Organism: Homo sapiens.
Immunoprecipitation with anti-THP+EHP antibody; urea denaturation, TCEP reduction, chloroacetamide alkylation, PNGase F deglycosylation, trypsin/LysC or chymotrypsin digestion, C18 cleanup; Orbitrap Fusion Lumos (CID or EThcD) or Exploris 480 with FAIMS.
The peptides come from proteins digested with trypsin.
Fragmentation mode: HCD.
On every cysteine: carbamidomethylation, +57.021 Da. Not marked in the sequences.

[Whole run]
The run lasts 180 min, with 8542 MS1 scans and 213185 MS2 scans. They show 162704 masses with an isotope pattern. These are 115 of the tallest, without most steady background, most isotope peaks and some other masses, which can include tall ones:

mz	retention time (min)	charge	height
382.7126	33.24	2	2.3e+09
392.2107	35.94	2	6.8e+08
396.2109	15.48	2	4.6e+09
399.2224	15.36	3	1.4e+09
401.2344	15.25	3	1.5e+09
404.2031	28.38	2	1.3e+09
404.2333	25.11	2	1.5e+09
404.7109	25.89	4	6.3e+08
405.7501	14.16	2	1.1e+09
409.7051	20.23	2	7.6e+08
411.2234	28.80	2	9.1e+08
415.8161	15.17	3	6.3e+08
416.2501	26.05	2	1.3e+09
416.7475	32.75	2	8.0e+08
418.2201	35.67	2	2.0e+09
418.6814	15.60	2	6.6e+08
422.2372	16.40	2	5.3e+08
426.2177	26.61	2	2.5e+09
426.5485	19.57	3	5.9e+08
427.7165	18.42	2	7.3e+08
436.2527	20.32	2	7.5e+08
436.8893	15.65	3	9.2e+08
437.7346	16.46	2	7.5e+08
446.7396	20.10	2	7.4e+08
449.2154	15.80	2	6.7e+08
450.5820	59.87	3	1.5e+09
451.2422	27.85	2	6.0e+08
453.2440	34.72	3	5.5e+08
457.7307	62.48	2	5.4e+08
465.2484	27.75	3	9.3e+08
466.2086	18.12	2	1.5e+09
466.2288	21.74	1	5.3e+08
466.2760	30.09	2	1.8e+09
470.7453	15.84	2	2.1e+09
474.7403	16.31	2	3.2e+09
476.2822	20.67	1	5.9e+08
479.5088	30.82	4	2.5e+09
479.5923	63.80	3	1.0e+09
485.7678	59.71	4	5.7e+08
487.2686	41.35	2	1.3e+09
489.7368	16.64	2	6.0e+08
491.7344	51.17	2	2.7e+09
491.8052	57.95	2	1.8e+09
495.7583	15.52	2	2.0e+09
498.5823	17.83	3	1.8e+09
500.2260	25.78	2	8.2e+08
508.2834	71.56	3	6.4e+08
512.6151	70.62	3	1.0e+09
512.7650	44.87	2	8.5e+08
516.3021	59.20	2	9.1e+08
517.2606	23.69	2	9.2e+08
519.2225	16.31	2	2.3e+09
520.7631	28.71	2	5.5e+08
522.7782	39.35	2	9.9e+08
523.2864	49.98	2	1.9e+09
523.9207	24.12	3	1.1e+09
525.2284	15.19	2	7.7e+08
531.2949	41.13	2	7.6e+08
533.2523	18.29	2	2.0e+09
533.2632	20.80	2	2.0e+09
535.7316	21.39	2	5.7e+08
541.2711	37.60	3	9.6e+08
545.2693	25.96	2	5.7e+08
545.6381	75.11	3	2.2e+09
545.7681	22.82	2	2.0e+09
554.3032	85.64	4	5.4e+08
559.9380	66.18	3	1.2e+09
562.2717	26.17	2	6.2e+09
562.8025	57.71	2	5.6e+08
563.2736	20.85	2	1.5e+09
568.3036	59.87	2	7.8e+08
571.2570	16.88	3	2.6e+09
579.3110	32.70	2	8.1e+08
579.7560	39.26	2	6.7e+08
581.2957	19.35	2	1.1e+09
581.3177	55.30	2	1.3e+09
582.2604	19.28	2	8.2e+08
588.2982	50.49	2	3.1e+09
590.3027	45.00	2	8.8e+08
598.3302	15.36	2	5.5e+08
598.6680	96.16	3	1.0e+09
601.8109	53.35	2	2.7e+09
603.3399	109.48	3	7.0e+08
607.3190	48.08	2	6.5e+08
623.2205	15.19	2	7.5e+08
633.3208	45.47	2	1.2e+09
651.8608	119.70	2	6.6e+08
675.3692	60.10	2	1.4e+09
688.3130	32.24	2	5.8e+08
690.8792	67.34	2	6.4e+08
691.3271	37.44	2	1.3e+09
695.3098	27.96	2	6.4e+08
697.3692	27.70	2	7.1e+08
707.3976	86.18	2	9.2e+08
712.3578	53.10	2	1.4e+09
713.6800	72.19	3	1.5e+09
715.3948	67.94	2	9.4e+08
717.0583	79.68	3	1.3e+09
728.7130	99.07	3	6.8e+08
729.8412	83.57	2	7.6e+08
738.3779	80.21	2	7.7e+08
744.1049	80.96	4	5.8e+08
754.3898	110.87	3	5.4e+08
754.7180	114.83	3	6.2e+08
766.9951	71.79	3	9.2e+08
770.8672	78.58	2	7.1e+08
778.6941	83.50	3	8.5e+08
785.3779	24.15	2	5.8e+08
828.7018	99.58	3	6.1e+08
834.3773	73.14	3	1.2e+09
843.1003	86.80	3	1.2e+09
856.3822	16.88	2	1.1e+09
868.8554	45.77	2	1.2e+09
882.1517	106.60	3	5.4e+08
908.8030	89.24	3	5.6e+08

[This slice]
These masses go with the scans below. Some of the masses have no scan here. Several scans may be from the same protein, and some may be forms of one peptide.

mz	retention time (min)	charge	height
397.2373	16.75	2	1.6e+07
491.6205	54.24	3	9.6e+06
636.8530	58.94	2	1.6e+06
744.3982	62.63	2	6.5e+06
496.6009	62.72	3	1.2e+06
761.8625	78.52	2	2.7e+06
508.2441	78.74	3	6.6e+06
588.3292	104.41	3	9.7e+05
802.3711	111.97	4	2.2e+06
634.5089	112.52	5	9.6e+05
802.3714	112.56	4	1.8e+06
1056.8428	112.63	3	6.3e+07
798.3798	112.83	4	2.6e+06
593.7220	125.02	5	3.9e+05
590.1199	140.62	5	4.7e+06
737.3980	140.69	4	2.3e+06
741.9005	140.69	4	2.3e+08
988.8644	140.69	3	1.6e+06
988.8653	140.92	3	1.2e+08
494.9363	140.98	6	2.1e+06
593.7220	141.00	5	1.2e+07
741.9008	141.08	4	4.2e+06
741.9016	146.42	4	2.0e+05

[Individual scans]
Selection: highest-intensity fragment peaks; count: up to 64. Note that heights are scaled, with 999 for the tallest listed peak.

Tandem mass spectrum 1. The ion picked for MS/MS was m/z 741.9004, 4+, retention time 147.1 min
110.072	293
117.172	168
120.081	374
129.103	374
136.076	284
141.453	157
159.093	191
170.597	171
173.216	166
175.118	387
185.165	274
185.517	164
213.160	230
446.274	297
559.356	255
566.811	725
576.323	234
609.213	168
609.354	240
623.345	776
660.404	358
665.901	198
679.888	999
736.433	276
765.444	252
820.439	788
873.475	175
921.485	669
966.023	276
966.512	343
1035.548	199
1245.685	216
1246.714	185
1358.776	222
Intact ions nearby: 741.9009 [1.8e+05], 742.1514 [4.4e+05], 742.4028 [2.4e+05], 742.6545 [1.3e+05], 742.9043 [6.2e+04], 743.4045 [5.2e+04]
Call: LSLHRPALEDLLLGSEAN(deam)LTCTLTGLR [35%]
From: Immunoglobulin heavy constant alpha 1 (IGHA1, P01876) (or a close relative), if the peptide is right
Annotation: y1 at 175.118; y4 at 446.274; y5 at 559.356; y6 at 660.404; y7 at 820.439; y8 at 921.485; b10^2 at 566.811; b11 at 1245.685; b11^2 at 623.345; b12 at 1358.776; b12^2 at 679.888; b13^2 at 736.433; b18^2 at 966.023; Imm-H at 110.072

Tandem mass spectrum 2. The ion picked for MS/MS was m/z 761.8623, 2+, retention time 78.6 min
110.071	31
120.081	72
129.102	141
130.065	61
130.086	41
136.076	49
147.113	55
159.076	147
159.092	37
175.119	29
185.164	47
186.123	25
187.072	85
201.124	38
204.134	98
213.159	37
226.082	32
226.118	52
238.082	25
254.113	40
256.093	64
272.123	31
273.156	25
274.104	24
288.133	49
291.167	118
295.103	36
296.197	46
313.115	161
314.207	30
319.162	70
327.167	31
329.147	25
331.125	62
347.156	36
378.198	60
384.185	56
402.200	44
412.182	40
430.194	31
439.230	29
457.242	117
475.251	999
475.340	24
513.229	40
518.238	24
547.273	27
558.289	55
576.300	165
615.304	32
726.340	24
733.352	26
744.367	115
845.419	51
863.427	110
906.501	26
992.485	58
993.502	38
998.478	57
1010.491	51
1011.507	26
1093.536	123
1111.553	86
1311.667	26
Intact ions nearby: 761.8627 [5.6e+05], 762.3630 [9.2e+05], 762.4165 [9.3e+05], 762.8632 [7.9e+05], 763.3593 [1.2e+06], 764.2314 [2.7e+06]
Call: DASGVT(-h2o)FTWTPSSGK [70%] or DASGVTFTWT(-h2o)PSSGK [10%] or DASGVTFT(-h2o)WTPSSGK [10%]
The fragments leave the site open.
From: Immunoglobulin heavy constant alpha 1 (IGHA1, P01876)
Annotation (top candidate): y1 at 147.113; y2 at 204.134; y3 at 291.167; y4 at 378.198; y5 at 475.251; y6 at 576.300; y8 at 863.427; y9 at 1010.491; y10 at 1093.536; y10^2 at 547.273; b2 at 187.072; b3 at 274.104; b4 at 331.125; b5 at 430.194; b6 at 513.229; y1-H2O at 129.102; y1-NH3 at 130.086; y2-H2O at 186.123; y3-H2O at 273.156; y5-H2O at 457.242; y6-H2O at 558.289; y7-H2O at 744.367; y8-H2O at 845.419; y9-H2O at 992.485; b3-H2O at 256.093; b4-H2O at 313.115; b5-H2O at 412.182; a2 at 159.076; a5 at 402.200; internal-PSS-H2O at 254.113; internal-PSS at 272.123; internal-TW at 288.133; internal-SGVT(-h2o) at 327.167; internal-PSSG at 329.147; internal-T(-h2o)FTW at 518.238; Imm-F at 120.081; Imm-W at 159.092

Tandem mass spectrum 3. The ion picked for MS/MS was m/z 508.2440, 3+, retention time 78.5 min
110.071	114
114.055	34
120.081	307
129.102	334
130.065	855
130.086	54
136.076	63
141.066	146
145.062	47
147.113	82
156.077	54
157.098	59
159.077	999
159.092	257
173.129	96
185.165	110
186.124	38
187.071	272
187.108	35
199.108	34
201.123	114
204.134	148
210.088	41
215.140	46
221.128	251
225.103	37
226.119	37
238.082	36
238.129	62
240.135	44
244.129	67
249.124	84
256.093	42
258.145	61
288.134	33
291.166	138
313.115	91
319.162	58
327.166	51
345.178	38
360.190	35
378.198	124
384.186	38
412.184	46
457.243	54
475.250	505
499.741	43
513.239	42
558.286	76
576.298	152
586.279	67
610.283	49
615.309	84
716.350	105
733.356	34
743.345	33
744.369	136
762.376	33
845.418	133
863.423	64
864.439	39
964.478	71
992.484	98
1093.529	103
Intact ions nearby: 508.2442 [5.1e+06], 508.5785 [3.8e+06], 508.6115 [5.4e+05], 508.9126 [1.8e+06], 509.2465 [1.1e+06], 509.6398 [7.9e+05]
Call: no peptide assigned

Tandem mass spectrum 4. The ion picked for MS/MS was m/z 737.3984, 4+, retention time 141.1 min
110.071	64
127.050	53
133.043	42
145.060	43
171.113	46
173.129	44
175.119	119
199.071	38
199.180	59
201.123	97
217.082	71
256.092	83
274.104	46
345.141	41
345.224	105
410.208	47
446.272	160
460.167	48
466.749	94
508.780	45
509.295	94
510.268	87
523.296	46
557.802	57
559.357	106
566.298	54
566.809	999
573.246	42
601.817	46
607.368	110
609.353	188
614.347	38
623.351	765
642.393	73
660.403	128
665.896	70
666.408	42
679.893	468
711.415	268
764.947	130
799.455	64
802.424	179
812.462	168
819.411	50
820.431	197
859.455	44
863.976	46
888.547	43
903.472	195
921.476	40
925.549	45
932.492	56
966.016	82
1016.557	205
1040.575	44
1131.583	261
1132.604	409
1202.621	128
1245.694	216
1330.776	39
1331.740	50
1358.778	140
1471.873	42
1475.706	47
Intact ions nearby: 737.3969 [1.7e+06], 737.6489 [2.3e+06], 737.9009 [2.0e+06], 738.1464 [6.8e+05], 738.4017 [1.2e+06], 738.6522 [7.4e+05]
Call: LSLHRPALEDLLLGSEAN(-nh3)LTCTLTGLR [75%]
From: Immunoglobulin heavy constant alpha 1 (IGHA1, P01876) (or a close relative), if the peptide is right
Annotation: y1 at 175.119; y3 at 345.224; y4 at 446.272; y5 at 559.357; y6 at 660.403; y7 at 820.431; y8 at 921.476; y10 at 1131.583; y10^2 at 566.298; y11 at 1202.621; y11^2 at 601.817; y14 at 1475.706; b2 at 201.123; b5 at 607.368; b8 at 888.547; b9^2 at 509.295; b10 at 1132.604; b10^2 at 566.809; b11 at 1245.694; b11^2 at 623.351; b12 at 1358.778; b12^2 at 679.893; b13 at 1471.873; b14^2 at 764.947; y6-H2O at 642.393; y7-H2O at 802.424; y8-H2O at 903.472; y9-H2O at 1016.557; y9-H2O^2 at 508.780; b10-H2O^2 at 557.802; b11-H2O^2 at 614.347; b15-H2O^2 at 799.455; b16-H2O^2 at 863.976; a2 at 173.129; a12 at 1330.776; internal-GS-H2O at 127.050; internal-GS at 145.060; internal-LG at 171.113; internal-SE-H2O at 199.071; internal-SE at 217.082; internal-GSE-H2O at 256.092; internal-GSE at 274.104; internal-GSEA at 345.141; Imm-H at 110.071; Imm-C(cam) at 133.043

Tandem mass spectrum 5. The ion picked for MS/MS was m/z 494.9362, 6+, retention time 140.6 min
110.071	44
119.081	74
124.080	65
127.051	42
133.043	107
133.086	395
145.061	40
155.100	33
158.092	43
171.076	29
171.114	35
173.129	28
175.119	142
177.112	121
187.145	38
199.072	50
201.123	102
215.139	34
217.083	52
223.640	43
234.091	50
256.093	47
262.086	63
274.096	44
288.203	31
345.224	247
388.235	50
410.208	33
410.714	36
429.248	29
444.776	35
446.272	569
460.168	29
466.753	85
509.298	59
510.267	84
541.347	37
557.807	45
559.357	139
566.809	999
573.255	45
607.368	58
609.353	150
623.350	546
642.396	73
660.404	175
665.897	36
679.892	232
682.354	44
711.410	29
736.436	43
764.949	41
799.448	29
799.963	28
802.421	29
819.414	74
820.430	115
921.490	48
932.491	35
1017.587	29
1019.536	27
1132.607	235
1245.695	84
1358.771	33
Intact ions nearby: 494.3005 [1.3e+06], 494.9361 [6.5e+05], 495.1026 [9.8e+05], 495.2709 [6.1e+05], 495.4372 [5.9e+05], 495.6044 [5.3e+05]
Call: LSLHRPALEDLLLGSEAN(deam)LTCTLTGLR [90%]
From: Immunoglobulin heavy constant alpha 1 (IGHA1, P01876) (or a close relative)
Annotation: y1 at 175.119; y2 at 288.203; y3 at 345.224; y4 at 446.272; y4^2 at 223.640; y5 at 559.357; y6 at 660.404; y7 at 820.430; y8 at 921.490; b2 at 201.123; b5 at 607.368; b7^2 at 388.235; b8^2 at 444.776; b9 at 1017.587; b9^2 at 509.298; b10 at 1132.607; b10^2 at 566.809; b11 at 1245.695; b11^2 at 623.350; b12 at 1358.771; b12^2 at 679.892; b13^2 at 736.436; b14^2 at 764.949; y1-NH3 at 158.092; y4-NH3 at 429.248; y5-H2O at 541.347; y6-H2O at 642.396; y7-H2O at 802.421; b10-H2O^2 at 557.807; b15-H2O^2 at 799.448; a2 at 173.129; internal-GS-H2O at 127.051; internal-GS at 145.061; internal-LG at 171.114; internal-LT-CO at 187.145; internal-SE-H2O at 199.072; internal-LT at 215.139; internal-SE at 217.083; internal-TC-CO at 234.091; internal-TC at 262.086; Imm-H at 110.071; Imm-C(cam) at 133.043

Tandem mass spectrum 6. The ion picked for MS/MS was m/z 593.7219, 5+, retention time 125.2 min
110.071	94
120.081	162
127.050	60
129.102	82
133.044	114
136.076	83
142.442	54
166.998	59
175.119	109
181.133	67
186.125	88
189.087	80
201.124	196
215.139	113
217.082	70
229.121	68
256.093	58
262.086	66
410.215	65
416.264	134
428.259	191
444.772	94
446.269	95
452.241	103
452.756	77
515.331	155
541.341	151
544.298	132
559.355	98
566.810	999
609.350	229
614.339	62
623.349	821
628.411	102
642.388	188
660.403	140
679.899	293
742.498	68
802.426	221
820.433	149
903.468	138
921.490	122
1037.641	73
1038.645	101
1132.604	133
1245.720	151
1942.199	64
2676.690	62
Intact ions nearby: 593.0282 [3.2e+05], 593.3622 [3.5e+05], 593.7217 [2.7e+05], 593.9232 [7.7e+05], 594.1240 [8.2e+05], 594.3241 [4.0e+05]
The same neutral mass as scan 5, at another charge, but 15 min earlier. Shared peaks include that scan's b11^2, b12^2, y1, y4, y5, y6, y7 and y8.
Call: LSLHRPALEDLLLGSEAN(deam)LTCTLTGLR [90%]
From: Immunoglobulin heavy constant alpha 1 (IGHA1, P01876) (or a close relative)
Annotation: y1 at 175.119; y4 at 446.269; y5 at 559.355; y6 at 660.403; y7 at 820.433; y8 at 921.490; b2 at 201.124; b8^2 at 444.772; b10 at 1132.604; b10^2 at 566.810; b11^2 at 623.349; b12^2 at 679.899; y4-H2O at 428.259; y5-H2O at 541.341; y6-H2O at 642.388; y7-H2O at 802.426; y8-H2O at 903.468; y8-H2O^2 at 452.241; b11-H2O^2 at 614.339; internal-SE-CO at 189.087; internal-LT at 215.139; internal-SE at 217.082; internal-TC at 262.086; Imm-H at 110.071; Imm-C(cam) at 133.044

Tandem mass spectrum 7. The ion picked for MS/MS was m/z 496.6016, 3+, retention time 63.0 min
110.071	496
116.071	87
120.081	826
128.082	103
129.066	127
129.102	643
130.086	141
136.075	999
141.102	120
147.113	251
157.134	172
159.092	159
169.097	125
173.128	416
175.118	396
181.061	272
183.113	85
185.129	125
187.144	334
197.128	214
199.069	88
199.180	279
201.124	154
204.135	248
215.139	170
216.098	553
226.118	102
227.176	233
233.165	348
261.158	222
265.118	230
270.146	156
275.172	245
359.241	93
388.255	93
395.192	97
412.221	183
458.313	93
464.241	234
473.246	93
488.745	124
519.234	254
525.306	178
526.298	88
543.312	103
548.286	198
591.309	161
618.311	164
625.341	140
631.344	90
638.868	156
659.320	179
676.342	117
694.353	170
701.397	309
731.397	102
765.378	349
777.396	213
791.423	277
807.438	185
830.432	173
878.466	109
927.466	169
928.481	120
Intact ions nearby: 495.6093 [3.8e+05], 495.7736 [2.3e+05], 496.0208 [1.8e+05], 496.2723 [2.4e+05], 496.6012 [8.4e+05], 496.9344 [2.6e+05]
Call: SQLTLPATQCLAGK [99%]
From: Immunoglobulin heavy constant alpha 1 (IGHA1, P01876)
Annotation: y1 at 147.113; y2 at 204.135; y3 at 275.172; y4 at 388.255; y5 at 548.286; y6 at 676.342; y7 at 777.396; y9^2 at 473.246; b2 at 216.098; b5 at 543.312; y1-H2O at 129.102; y1-NH3 at 130.086; y6-NH3 at 659.320; y9-H2O at 927.466; y9-H2O^2 at 464.241; b2-NH3 at 199.069; b4-H2O at 412.221; b5-H2O at 525.306; internal-PAT at 270.146

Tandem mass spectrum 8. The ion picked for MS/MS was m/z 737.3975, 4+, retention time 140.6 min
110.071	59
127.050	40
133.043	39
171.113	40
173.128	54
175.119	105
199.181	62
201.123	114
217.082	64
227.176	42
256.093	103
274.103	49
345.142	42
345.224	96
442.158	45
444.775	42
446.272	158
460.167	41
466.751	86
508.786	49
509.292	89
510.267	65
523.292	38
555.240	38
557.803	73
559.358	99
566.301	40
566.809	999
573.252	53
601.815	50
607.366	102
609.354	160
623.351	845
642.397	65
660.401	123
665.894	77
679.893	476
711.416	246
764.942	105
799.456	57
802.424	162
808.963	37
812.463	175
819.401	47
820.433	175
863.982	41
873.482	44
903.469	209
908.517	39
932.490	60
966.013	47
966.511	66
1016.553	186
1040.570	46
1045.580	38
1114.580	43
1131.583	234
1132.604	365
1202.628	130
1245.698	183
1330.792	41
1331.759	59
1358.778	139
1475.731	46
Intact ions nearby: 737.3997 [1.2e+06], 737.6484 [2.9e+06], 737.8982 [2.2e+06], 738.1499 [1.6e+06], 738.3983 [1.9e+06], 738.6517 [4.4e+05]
Relative to scan 6, this peptide measures about 18.01 Da lighter. Shared peaks include that scan's b10^2, b11^2, b12^2, y1, y4, y5, y6 and y7.
Call: LSLHRPALEDLLLGSEAN(-nh3)LTCTLTGLR [75%]
From: Immunoglobulin heavy constant alpha 1 (IGHA1, P01876) (or a close relative), if the peptide is right
Annotation: y1 at 175.119; y3 at 345.224; y4 at 446.272; y5 at 559.358; y6 at 660.401; y7 at 820.433; y10 at 1131.583; y10^2 at 566.301; y11 at 1202.628; y11^2 at 601.815; y14 at 1475.731; b2 at 201.123; b5 at 607.366; b8^2 at 444.775; b9^2 at 509.292; b10 at 1132.604; b10^2 at 566.809; b11 at 1245.698; b11^2 at 623.351; b12 at 1358.778; b12^2 at 679.893; b14^2 at 764.942; y6-H2O at 642.397; y7-H2O at 802.424; y8-H2O at 903.469; y9-H2O at 1016.553; y9-H2O^2 at 508.786; b10-H2O^2 at 557.803; b15-H2O^2 at 799.456; b16-H2O^2 at 863.982; a2 at 173.128; a12 at 1330.792; internal-LG at 171.113; internal-LL-CO at 199.181; internal-SE at 217.082; internal-LL at 227.176; internal-GSE-H2O at 256.093; internal-GSE at 274.103; internal-GSEA at 345.142; Imm-H at 110.071; Imm-C(cam) at 133.043

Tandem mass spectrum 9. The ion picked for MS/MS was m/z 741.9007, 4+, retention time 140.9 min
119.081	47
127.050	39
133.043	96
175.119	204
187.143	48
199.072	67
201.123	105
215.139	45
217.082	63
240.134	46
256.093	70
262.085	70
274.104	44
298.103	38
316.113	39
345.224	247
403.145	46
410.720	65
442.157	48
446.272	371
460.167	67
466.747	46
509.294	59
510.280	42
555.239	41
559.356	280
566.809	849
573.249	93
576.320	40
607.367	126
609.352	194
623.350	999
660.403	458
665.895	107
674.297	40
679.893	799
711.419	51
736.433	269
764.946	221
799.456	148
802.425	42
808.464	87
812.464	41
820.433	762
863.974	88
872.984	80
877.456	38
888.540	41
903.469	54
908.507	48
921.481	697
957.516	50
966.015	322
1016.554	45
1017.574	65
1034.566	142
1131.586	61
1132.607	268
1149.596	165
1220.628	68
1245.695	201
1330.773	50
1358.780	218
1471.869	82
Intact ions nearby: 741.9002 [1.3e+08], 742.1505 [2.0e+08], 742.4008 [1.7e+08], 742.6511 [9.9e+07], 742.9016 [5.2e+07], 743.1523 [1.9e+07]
The same neutral mass as scan 5, in a different charge state and at about the same time. Shared peaks include scan 5's b14^2, y1, y3, y4, y5, y6, y7 and y8.
Call: LSLHRPALEDLLLGSEAN(deam)LTCTLTGLR [99%]
From: Immunoglobulin heavy constant alpha 1 (IGHA1, P01876) (or a close relative)
Annotation: y1 at 175.119; y3 at 345.224; y4 at 446.272; y5 at 559.356; y6 at 660.403; y7 at 820.433; y7^2 at 410.720; y8 at 921.481; y9 at 1034.566; y10 at 1149.596; y11 at 1220.628; b2 at 201.123; b5 at 607.367; b8 at 888.540; b9 at 1017.574; b9^2 at 509.294; b10 at 1132.607; b10^2 at 566.809; b11 at 1245.695; b11^2 at 623.350; b12 at 1358.780; b12^2 at 679.893; b13 at 1471.869; b13^2 at 736.433; b14^2 at 764.946; b15^2 at 808.464; b16^2 at 872.984; b17^2 at 908.507; b18^2 at 966.015; y7-H2O at 802.425; y8-H2O at 903.469; y9-H2O at 1016.554; y10-H2O at 1131.586; b15-H2O^2 at 799.456; b16-H2O^2 at 863.974; internal-LT-CO at 187.143; internal-SE-H2O at 199.072; internal-LT at 215.139; internal-SE at 217.082; internal-GSE-H2O at 256.093; internal-TC at 262.085; internal-GSE at 274.104; internal-EAN(deam)-H2O at 298.103; internal-EAN(deam) at 316.113; internal-SEAN(deam) at 403.145; Imm-C(cam) at 133.043

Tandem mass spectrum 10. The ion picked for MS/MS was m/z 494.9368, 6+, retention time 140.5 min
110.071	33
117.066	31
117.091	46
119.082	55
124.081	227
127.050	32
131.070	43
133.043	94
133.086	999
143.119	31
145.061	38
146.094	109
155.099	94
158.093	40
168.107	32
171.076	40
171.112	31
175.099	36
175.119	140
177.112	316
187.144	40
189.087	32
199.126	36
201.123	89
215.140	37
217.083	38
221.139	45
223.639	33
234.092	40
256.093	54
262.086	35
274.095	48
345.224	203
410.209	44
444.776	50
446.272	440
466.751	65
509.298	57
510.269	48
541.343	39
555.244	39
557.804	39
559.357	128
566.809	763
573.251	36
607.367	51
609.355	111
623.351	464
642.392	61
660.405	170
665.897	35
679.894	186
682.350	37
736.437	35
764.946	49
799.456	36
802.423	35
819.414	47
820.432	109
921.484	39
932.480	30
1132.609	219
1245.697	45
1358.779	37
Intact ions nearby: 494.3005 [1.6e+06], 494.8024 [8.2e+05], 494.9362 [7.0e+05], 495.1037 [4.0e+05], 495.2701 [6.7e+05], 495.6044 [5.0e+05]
The same neutral mass as scan 9, at another charge and at about the same time. Shared peaks include scan 9's b14^2, y1, y3, y4, y5, y6, y7 and y8.
Call: LSLHRPALEDLLLGSEAN(deam)LTCTLTGLR [85%]
From: Immunoglobulin heavy constant alpha 1 (IGHA1, P01876) (or a close relative)
Annotation: y1 at 175.119; y3 at 345.224; y4 at 446.272; y4^2 at 223.639; y5 at 559.357; y6 at 660.405; y7 at 820.432; y8 at 921.484; b2 at 201.123; b5 at 607.367; b8^2 at 444.776; b9^2 at 509.298; b10 at 1132.609; b10^2 at 566.809; b11 at 1245.697; b11^2 at 623.351; b12 at 1358.779; b12^2 at 679.894; b13^2 at 736.437; b14^2 at 764.946; y1-NH3 at 158.093; y5-H2O at 541.343; y6-H2O at 642.392; y7-H2O at 802.423; b10-H2O^2 at 557.804; b15-H2O^2 at 799.456; internal-GS-CO at 117.066; internal-GS-H2O at 127.050; internal-LG-CO at 143.119; internal-GS at 145.061; internal-LG at 171.112; internal-LT-CO at 187.144; internal-SE-CO at 189.087; internal-LT at 215.140; internal-SE at 217.083; internal-TC-CO at 234.092; internal-TC at 262.086; Imm-H at 110.071; Imm-C(cam) at 133.043

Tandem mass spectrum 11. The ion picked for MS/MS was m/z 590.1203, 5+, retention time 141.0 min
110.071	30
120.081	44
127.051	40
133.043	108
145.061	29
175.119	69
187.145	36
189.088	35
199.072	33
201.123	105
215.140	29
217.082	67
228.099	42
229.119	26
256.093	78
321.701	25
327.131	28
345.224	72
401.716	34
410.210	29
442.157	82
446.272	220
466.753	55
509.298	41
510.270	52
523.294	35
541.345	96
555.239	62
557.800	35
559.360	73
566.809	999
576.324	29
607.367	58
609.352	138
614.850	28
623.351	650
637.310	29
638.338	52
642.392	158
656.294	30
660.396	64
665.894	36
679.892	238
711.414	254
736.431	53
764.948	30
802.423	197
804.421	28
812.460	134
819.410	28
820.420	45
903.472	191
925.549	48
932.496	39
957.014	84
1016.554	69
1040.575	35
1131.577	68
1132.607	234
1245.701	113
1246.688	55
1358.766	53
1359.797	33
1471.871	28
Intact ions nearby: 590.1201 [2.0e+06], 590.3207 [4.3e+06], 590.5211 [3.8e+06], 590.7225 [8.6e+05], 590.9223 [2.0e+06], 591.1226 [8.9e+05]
Relative to scan 6, the neutral mass is about 18.01 Da lighter. Shared peaks include that scan's b10^2, b11^2, b12^2, y1, y4, y5, y6 and y7.
Call: LSLHRPALEDLLLGSEAN(-nh3)LTCTLTGLR [75%]
From: Immunoglobulin heavy constant alpha 1 (IGHA1, P01876) (or a close relative), if the peptide is right
Annotation: y1 at 175.119; y3 at 345.224; y4 at 446.272; y5 at 559.360; y6 at 660.396; y7 at 820.420; y10 at 1131.577; b2 at 201.123; b5 at 607.367; b9^2 at 509.298; b10 at 1132.607; b10^2 at 566.809; b11 at 1245.701; b11^2 at 623.351; b12 at 1358.766; b12^2 at 679.892; b13 at 1471.871; b13^2 at 736.431; b14^2 at 764.948; b18^2 at 957.014; b18^3 at 638.338; y5-H2O at 541.345; y6-H2O at 642.392; y6-H2O^2 at 321.701; y7-H2O at 802.423; y7-H2O^2 at 401.716; y8-H2O at 903.472; y9-H2O at 1016.554; b10-H2O^2 at 557.800; internal-GS-H2O at 127.051; internal-GS at 145.061; internal-LT-CO at 187.145; internal-SE-CO at 189.088; internal-SE-H2O at 199.072; internal-LT at 215.140; internal-SE at 217.082; internal-DL at 229.119; Imm-H at 110.071; Imm-C(cam) at 133.043

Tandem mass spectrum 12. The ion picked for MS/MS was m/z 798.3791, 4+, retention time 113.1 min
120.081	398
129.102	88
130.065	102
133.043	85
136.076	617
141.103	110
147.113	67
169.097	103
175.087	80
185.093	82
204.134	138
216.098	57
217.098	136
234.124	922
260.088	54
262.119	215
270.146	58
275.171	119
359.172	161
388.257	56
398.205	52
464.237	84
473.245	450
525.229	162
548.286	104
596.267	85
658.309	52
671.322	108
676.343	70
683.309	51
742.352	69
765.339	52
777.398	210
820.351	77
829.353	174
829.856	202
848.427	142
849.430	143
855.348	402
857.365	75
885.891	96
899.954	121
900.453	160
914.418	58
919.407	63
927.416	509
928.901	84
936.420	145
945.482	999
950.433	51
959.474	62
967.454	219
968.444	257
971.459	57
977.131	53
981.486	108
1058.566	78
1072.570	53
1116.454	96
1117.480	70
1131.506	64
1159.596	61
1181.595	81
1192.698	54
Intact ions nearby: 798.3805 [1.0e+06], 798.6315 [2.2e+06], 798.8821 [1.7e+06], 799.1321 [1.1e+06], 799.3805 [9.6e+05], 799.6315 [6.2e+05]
Call: no peptide assigned

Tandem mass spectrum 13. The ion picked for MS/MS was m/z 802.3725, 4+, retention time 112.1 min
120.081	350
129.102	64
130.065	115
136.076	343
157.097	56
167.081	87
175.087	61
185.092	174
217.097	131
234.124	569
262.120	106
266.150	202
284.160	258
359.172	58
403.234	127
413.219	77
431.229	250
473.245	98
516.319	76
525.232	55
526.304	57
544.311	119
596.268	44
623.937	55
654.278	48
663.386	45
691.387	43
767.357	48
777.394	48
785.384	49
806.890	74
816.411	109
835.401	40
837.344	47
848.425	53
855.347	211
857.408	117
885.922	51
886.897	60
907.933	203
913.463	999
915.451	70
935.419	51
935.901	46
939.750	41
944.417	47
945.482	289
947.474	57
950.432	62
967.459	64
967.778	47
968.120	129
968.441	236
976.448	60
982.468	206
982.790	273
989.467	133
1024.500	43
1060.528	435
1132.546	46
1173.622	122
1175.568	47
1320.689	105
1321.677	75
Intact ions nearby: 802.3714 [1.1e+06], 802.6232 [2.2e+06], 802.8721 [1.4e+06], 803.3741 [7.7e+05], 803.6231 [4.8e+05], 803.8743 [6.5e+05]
Call: none found

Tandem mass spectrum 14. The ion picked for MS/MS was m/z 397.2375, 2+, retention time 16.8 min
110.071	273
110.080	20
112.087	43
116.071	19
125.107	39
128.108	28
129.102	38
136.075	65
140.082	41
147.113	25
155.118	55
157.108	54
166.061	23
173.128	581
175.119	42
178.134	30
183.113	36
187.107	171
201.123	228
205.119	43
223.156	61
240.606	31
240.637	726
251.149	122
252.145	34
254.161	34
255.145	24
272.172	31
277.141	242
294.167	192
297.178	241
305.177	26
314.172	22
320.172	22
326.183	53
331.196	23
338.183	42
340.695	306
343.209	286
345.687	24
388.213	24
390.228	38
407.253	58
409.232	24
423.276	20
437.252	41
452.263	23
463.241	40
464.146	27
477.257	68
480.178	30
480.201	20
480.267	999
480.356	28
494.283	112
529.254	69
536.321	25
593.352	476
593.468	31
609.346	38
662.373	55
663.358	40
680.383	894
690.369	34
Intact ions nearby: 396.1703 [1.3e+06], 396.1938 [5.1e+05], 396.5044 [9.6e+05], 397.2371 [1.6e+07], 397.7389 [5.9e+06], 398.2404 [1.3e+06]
Call: LSLHRPA [98%]
From: Immunoglobulin heavy constant alpha 1 (IGHA1, P01876) (or a close relative)
Annotation: y2 at 187.107; y3 at 343.209; y4 at 480.267; y4^2 at 240.637; y5 at 593.352; y5^2 at 297.178; y6 at 680.383; y6^2 at 340.695; b2 at 201.123; y3-NH3 at 326.183; y4-NH3 at 463.241; y6-H2O at 662.373; y6-NH3 at 663.358; b2-H2O at 183.113; a2 at 173.128; internal-LH-CO at 223.156; internal-LH at 251.149; internal-RP at 254.161; internal-HR at 294.167; internal-SLH-H2O at 320.172; internal-SLH at 338.183; internal-LHR at 407.253; internal-SLHR at 494.283; Imm-H at 110.071; Imm-R-NH3 at 112.087

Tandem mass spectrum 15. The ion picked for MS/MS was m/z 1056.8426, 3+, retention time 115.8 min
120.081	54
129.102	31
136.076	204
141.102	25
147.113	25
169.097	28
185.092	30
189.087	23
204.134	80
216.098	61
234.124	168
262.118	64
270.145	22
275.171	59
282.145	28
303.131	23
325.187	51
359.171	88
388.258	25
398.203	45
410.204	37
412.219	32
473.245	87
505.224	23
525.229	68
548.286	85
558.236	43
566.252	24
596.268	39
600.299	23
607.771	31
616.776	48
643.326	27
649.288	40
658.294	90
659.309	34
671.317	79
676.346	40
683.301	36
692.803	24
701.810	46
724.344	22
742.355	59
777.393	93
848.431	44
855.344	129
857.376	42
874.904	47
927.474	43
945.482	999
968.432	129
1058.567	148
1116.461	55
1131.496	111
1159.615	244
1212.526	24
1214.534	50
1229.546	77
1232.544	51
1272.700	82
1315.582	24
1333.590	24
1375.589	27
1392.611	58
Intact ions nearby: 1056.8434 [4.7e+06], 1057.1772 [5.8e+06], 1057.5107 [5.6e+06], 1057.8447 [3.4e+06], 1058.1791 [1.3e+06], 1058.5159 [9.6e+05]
Against scan 7, this peptide measures about 1680.72 Da heavier. Recurring here: scan 7's y1, y2, y3, y4, y5, y6, y7 and y9^2.
Call: NFPPSQDASGDLYTTSSQLTLPATQCLAGK [98%]
From: Immunoglobulin heavy constant alpha 1 (IGHA1, P01876)
Annotation: y1 at 147.113; y2 at 204.134; y3 at 275.171; y4 at 388.258; y5 at 548.286; y6 at 676.346; y7 at 777.393; y8 at 848.431; y9 at 945.482; y9^2 at 473.245; y10 at 1058.567; y11 at 1159.615; y12 at 1272.700; b2 at 262.118; b3 at 359.171; b6 at 671.317; b8 at 857.376; b11 at 1116.461; b12 at 1229.546; b13 at 1392.611; y1-H2O at 129.102; y9-H2O at 927.474; b12-NH3 at 1212.526; b13-NH3 at 1375.589; a2 at 234.124; internal-PA-CO at 141.102; internal-PA at 169.097; internal-PS at 185.092; internal-TS at 189.087; internal-SQ at 216.098; internal-PAT at 270.145; internal-PPS at 282.145; internal-SSQ at 303.131; internal-PATQ at 398.203; internal-PPSQ at 410.204; internal-PPSQD at 525.229; internal-PATQC at 558.236; internal-PPSQDA at 596.268; Imm-F at 120.081; Imm-Y at 136.076

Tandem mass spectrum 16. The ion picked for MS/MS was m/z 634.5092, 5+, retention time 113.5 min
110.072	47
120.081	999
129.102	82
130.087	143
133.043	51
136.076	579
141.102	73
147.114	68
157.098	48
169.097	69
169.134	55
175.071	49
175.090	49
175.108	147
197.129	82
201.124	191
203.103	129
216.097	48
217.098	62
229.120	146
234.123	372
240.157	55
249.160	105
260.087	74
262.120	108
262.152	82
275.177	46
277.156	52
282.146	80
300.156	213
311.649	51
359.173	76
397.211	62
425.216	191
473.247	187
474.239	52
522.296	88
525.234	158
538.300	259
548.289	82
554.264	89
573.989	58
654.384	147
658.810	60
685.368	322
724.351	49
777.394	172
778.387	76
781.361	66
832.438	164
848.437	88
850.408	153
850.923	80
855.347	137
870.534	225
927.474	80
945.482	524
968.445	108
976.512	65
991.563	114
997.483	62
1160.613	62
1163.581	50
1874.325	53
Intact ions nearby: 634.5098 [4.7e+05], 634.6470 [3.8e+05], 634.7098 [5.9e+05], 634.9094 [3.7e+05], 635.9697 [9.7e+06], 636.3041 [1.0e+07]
The same neutral mass as scan 15, at another charge, but 2 min earlier. Shared peaks include that scan's b2, b3, y1, y5, y7, y8, y9 and y9^2.
Call: NFPPSQDASGDLYTTSSQLTLPATQCLAGK [90%]
From: Immunoglobulin heavy constant alpha 1 (IGHA1, P01876)
Annotation: y1 at 147.114; y5 at 548.289; y7 at 777.394; y8 at 848.437; y9 at 945.482; y9^2 at 473.247; b2 at 262.120; b3 at 359.173; y1-H2O at 129.102; y1-NH3 at 130.087; y9-H2O at 927.474; a2 at 234.123; internal-PA-CO at 141.102; internal-PA at 169.097; internal-SS at 175.071; internal-TT-CO at 175.108; internal-DL-CO at 201.124; internal-TT at 203.103; internal-SQ at 216.097; internal-DL at 229.120; internal-LY-CO at 249.160; internal-SGD at 260.087; internal-LY at 277.156; internal-PPS at 282.146; internal-PPSQD at 525.234; Imm-F at 120.081; Imm-C(cam) at 133.043; Imm-Y at 136.076

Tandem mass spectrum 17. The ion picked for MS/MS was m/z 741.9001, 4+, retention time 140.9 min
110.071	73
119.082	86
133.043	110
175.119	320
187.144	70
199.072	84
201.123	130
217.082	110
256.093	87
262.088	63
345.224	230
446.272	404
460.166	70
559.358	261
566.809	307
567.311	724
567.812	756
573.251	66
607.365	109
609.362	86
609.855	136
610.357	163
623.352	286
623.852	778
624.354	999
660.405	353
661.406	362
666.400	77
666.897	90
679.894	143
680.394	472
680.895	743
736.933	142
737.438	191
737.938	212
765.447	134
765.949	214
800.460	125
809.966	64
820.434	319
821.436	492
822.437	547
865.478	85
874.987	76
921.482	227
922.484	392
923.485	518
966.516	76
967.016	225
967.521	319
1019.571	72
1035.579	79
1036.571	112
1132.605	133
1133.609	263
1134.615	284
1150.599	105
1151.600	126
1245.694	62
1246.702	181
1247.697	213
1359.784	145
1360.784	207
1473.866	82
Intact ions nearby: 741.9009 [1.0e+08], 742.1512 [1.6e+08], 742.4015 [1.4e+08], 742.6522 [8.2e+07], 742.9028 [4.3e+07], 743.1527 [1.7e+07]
Call: none found

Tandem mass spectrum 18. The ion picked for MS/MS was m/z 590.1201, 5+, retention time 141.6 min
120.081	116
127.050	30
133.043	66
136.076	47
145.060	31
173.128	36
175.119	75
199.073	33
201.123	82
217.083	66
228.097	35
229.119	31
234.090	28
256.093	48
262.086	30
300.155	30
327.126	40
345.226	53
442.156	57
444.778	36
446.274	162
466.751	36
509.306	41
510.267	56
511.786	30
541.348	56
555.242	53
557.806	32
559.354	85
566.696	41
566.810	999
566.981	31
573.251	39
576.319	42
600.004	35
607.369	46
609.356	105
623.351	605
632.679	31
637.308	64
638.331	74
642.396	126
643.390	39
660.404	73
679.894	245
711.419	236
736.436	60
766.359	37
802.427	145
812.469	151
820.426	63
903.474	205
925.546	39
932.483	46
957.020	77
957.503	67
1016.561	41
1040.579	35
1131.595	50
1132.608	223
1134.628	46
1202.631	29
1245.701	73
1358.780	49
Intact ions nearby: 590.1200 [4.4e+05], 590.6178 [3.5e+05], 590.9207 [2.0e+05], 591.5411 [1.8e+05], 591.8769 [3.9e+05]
Compared with scan 6, the neutral mass is about 18.01 Da lighter. Recurring here: scan 6's b10^2, b11^2, b12^2, y1, y4, y5, y6 and y7.
Call: LSLHRPALEDLLLGSEAN(-nh3)LTCTLTGLR [75%]
From: Immunoglobulin heavy constant alpha 1 (IGHA1, P01876) (or a close relative), if the peptide is right
Annotation: y1 at 175.119; y3 at 345.226; y4 at 446.274; y5 at 559.354; y6 at 660.404; y7 at 820.426; y10 at 1131.595; y11 at 1202.631; b2 at 201.123; b5 at 607.369; b8^2 at 444.778; b10 at 1132.608; b10^2 at 566.810; b11 at 1245.701; b11^2 at 623.351; b12 at 1358.780; b12^2 at 679.894; b13^2 at 736.436; b18^2 at 957.020; y5-H2O at 541.348; y6-H2O at 642.396; y7-H2O at 802.427; y8-H2O at 903.474; y9-H2O at 1016.561; b10-H2O^2 at 557.806; a2 at 173.128; internal-GS-H2O at 127.050; internal-GS at 145.060; internal-SE-H2O at 199.073; internal-SE at 217.083; internal-DL at 229.119; internal-TC-CO at 234.090; internal-TC at 262.086; Imm-C(cam) at 133.043

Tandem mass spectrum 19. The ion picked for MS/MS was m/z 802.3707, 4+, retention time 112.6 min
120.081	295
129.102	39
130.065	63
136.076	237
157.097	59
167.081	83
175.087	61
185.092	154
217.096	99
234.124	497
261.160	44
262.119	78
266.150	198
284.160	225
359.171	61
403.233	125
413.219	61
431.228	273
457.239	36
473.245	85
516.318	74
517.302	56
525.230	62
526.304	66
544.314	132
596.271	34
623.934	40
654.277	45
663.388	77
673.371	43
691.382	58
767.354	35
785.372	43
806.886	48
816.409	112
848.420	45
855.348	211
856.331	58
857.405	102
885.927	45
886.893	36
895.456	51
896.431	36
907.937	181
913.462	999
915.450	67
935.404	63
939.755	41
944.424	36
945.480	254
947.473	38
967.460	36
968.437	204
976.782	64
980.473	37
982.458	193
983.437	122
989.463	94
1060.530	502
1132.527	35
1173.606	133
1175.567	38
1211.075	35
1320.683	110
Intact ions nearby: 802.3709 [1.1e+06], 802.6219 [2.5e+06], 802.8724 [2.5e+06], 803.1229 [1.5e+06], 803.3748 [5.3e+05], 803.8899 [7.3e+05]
Call: no reliable match

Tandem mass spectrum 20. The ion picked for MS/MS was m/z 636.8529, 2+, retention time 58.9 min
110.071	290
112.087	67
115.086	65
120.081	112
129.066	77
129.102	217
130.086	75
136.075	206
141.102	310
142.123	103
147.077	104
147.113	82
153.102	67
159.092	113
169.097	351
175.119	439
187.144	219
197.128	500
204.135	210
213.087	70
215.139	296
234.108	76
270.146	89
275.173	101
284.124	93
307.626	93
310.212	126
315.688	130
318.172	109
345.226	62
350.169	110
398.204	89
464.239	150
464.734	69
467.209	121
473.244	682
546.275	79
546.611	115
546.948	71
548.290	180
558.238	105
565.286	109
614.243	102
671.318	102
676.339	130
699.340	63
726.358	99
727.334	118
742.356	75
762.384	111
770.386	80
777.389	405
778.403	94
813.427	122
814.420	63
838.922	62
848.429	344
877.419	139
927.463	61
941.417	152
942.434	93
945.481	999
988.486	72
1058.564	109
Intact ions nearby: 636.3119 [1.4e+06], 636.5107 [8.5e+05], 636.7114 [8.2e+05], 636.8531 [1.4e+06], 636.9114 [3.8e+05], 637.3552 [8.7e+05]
Against scan 7, this peptide measures about 215.09 Da lighter. The peaks in common include scan 7's y1, y2, y3, y5, y6, y7 and y9^2.
Call: LTLPATQCLAGK [99%]
From: Immunoglobulin heavy constant alpha 1 (IGHA1, P01876)
Annotation: y1 at 147.113; y2 at 204.135; y3 at 275.173; y5 at 548.290; y6 at 676.339; y7 at 777.389; y8 at 848.429; y9 at 945.481; y9^2 at 473.244; y10 at 1058.564; b2 at 215.139; y1-H2O at 129.102; y1-NH3 at 130.086; y9-H2O at 927.463; y9-H2O^2 at 464.239; y9-NH3^2 at 464.734; b2-H2O at 197.128; b3-H2O at 310.212; a2 at 187.144; internal-AG at 129.066; internal-PA-CO at 141.102; internal-PA at 169.097; internal-PAT at 270.146; internal-PATQ at 398.204; internal-PATQC at 558.238; internal-PATQCL at 671.318

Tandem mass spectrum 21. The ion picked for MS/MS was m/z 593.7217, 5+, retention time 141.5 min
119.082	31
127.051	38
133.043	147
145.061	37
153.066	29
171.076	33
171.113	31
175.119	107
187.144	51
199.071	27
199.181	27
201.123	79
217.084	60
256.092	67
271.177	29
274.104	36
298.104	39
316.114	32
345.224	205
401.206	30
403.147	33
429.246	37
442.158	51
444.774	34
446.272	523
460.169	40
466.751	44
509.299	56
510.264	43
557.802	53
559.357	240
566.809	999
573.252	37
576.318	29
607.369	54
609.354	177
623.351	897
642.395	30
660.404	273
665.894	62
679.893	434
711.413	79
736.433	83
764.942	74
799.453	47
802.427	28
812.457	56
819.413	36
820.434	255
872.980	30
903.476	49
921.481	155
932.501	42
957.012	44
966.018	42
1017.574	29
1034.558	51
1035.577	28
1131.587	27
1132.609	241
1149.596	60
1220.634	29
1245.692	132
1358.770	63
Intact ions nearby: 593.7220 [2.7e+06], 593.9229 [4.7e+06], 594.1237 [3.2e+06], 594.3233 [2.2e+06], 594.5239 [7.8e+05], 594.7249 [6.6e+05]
Same precursor as scan 6, but 16 min later. Recurring here: that scan's b11^2, b12^2, y1, y4, y5, y6, y7 and y8.
Call: LSLHRPALEDLLLGSEAN(deam)LTCTLTGLR [90%]
From: Immunoglobulin heavy constant alpha 1 (IGHA1, P01876) (or a close relative)
Annotation: y1 at 175.119; y3 at 345.224; y4 at 446.272; y5 at 559.357; y6 at 660.404; y7 at 820.434; y8 at 921.481; y9 at 1034.558; y10 at 1149.596; y11 at 1220.634; b2 at 201.123; b5 at 607.369; b8^2 at 444.774; b9 at 1017.574; b9^2 at 509.299; b10 at 1132.609; b10^2 at 566.809; b11 at 1245.692; b11^2 at 623.351; b12 at 1358.770; b12^2 at 679.893; b13^2 at 736.433; b14^2 at 764.942; b16^2 at 872.980; b18^2 at 966.018; y2-NH3 at 271.177; y4-NH3 at 429.246; y6-H2O at 642.395; y7-H2O at 802.427; y8-H2O at 903.476; y10-H2O at 1131.587; b10-H2O^2 at 557.802; b15-H2O^2 at 799.453; b18-H2O^2 at 957.012; internal-GS-H2O at 127.051; internal-GS at 145.061; internal-LG at 171.113; internal-SE-H2O at 199.071; internal-SE at 217.084; internal-GSE-H2O at 256.092; internal-GSE at 274.104; internal-EAN(deam)-H2O at 298.104; internal-EAN(deam) at 316.114; internal-AN(deam)LT at 401.206; internal-SEAN(deam) at 403.147; Imm-C(cam) at 133.043

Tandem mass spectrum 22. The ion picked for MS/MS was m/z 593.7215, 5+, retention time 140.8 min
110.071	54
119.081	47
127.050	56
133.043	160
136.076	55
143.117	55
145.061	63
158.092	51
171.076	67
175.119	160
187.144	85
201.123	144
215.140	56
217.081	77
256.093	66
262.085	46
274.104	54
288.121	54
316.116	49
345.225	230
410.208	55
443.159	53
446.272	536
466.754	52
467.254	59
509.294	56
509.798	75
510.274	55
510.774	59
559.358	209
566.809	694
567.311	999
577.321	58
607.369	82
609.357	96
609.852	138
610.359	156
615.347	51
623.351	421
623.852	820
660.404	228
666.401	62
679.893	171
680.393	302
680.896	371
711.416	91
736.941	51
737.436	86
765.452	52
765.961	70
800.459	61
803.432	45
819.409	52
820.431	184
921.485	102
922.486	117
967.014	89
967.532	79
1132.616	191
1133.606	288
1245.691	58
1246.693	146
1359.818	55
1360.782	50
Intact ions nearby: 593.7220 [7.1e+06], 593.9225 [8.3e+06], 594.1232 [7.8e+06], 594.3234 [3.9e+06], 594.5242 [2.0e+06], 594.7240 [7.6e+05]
Same precursor as scan 21. Shared peaks include scan 21's b12^2, y1, y3, y4, y5, y6, y7 and y8.
Call: LSLHRPALEDLLLGSEAN(deam)LTCTLTGLR [75%]
From: Immunoglobulin heavy constant alpha 1 (IGHA1, P01876) (or a close relative), if the peptide is right
Annotation: y1 at 175.119; y3 at 345.225; y4 at 446.272; y5 at 559.358; y6 at 660.404; y7 at 820.431; y8 at 921.485; b2 at 201.123; b5 at 607.369; b9^2 at 509.294; b10 at 1132.616; b10^2 at 566.809; b11 at 1245.691; b11^2 at 623.351; b12^2 at 679.893; y1-NH3 at 158.092; internal-GSE-H2O at 256.093; internal-GSE at 274.104; internal-SEA at 288.121; internal-EAN(deam) at 316.116; Imm-H at 110.071; Imm-C(cam) at 133.043; y8 13C at 922.486

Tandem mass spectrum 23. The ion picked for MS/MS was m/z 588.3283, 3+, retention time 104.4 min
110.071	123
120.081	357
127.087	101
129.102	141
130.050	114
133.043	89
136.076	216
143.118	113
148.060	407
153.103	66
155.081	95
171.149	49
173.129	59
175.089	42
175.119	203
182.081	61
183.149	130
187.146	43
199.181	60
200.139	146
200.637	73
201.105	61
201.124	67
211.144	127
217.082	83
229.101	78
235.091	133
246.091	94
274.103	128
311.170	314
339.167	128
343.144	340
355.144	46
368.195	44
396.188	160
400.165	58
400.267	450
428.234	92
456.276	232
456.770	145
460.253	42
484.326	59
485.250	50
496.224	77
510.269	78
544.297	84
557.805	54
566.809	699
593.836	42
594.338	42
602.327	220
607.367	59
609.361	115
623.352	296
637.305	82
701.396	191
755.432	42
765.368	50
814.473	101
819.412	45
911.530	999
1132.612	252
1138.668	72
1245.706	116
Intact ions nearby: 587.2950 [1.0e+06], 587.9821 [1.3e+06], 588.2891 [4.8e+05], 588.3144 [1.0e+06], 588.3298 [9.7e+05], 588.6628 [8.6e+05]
Relative to scan 21, this peptide measures about 1201.61 Da lighter. Shared peaks include scan 21's b2, b5, b10, b10^2, b11 and b11^2.
Call: LSLHRPALEDLLLGSE [90%]
From: Immunoglobulin heavy constant alpha 1 (IGHA1, P01876) (or a close relative)
Annotation: y1 at 148.060; y2 at 235.091; b2 at 201.124; b5 at 607.367; b10 at 1132.612; b10^2 at 566.809; b11 at 1245.706; b11^2 at 623.352; y1-H2O at 130.050; y2-H2O at 217.082; y3-H2O at 274.103; b10-H2O^2 at 557.805; a2 at 173.129; Imm-H at 110.071

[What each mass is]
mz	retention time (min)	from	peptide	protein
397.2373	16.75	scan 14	LSLHRPA	IGHA1 (or a close relative)
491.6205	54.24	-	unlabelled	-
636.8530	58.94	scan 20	LTLPATQCLAGK	IGHA1
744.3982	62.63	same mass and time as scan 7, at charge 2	SQLTLPATQCLAGK	IGHA1
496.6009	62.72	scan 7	SQLTLPATQCLAGK	IGHA1
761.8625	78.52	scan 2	DASGVT(-h2o)FTWTPSSGK (site uncertain)	IGHA1
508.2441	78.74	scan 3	unlabelled	-
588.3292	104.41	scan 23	LSLHRPALEDLLLGSE	IGHA1 (or a close relative)
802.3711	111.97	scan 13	unlabelled	-
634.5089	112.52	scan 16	NFPPSQDASGDLYTTSSQLTLPATQCLAGK	IGHA1
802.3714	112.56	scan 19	unlabelled	-
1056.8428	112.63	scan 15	NFPPSQDASGDLYTTSSQLTLPATQCLAGK	IGHA1
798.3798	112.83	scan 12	unlabelled	-
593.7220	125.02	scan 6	LSLHRPALEDLLLGSEAN(deam)LTCTLTGLR	IGHA1 (or a close relative)
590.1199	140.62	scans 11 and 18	LSLHRPALEDLLLGSEAN(-nh3)LTCTLTGLR (uncertain)	IGHA1 (or a close relative), if the peptide is right
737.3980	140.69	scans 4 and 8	LSLHRPALEDLLLGSEAN(-nh3)LTCTLTGLR (uncertain)	IGHA1 (or a close relative), if the peptide is right
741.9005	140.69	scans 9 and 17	LSLHRPALEDLLLGSEAN(deam)LTCTLTGLR	IGHA1 (or a close relative)
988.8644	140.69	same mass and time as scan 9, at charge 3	LSLHRPALEDLLLGSEAN(deam)LTCTLTGLR	IGHA1 (or a close relative)
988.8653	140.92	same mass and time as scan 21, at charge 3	LSLHRPALEDLLLGSEAN(deam)LTCTLTGLR	IGHA1 (or a close relative)
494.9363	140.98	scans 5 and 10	LSLHRPALEDLLLGSEAN(deam)LTCTLTGLR	IGHA1 (or a close relative)
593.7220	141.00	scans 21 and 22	LSLHRPALEDLLLGSEAN(deam)LTCTLTGLR	IGHA1 (or a close relative)
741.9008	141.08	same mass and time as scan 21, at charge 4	LSLHRPALEDLLLGSEAN(deam)LTCTLTGLR	IGHA1 (or a close relative)
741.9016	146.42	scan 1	LSLHRPALEDLLLGSEAN(deam)LTCTLTGLR (only a guess)	IGHA1 (or a close relative), if the peptide is right

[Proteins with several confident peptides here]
- Scans 2, 5, 6, 7, 9, 10, 14, 15, 16, 20, 21 and 23: 7 peptides of Immunoglobulin heavy constant alpha 1 (IGHA1, P01876). These scans cover residues 52-81 and 127-168 of its 398 residues. 3 of the peptides could also come from a close relative. Scans 1, 4, 8, 11, 18 and 22 may belong here too.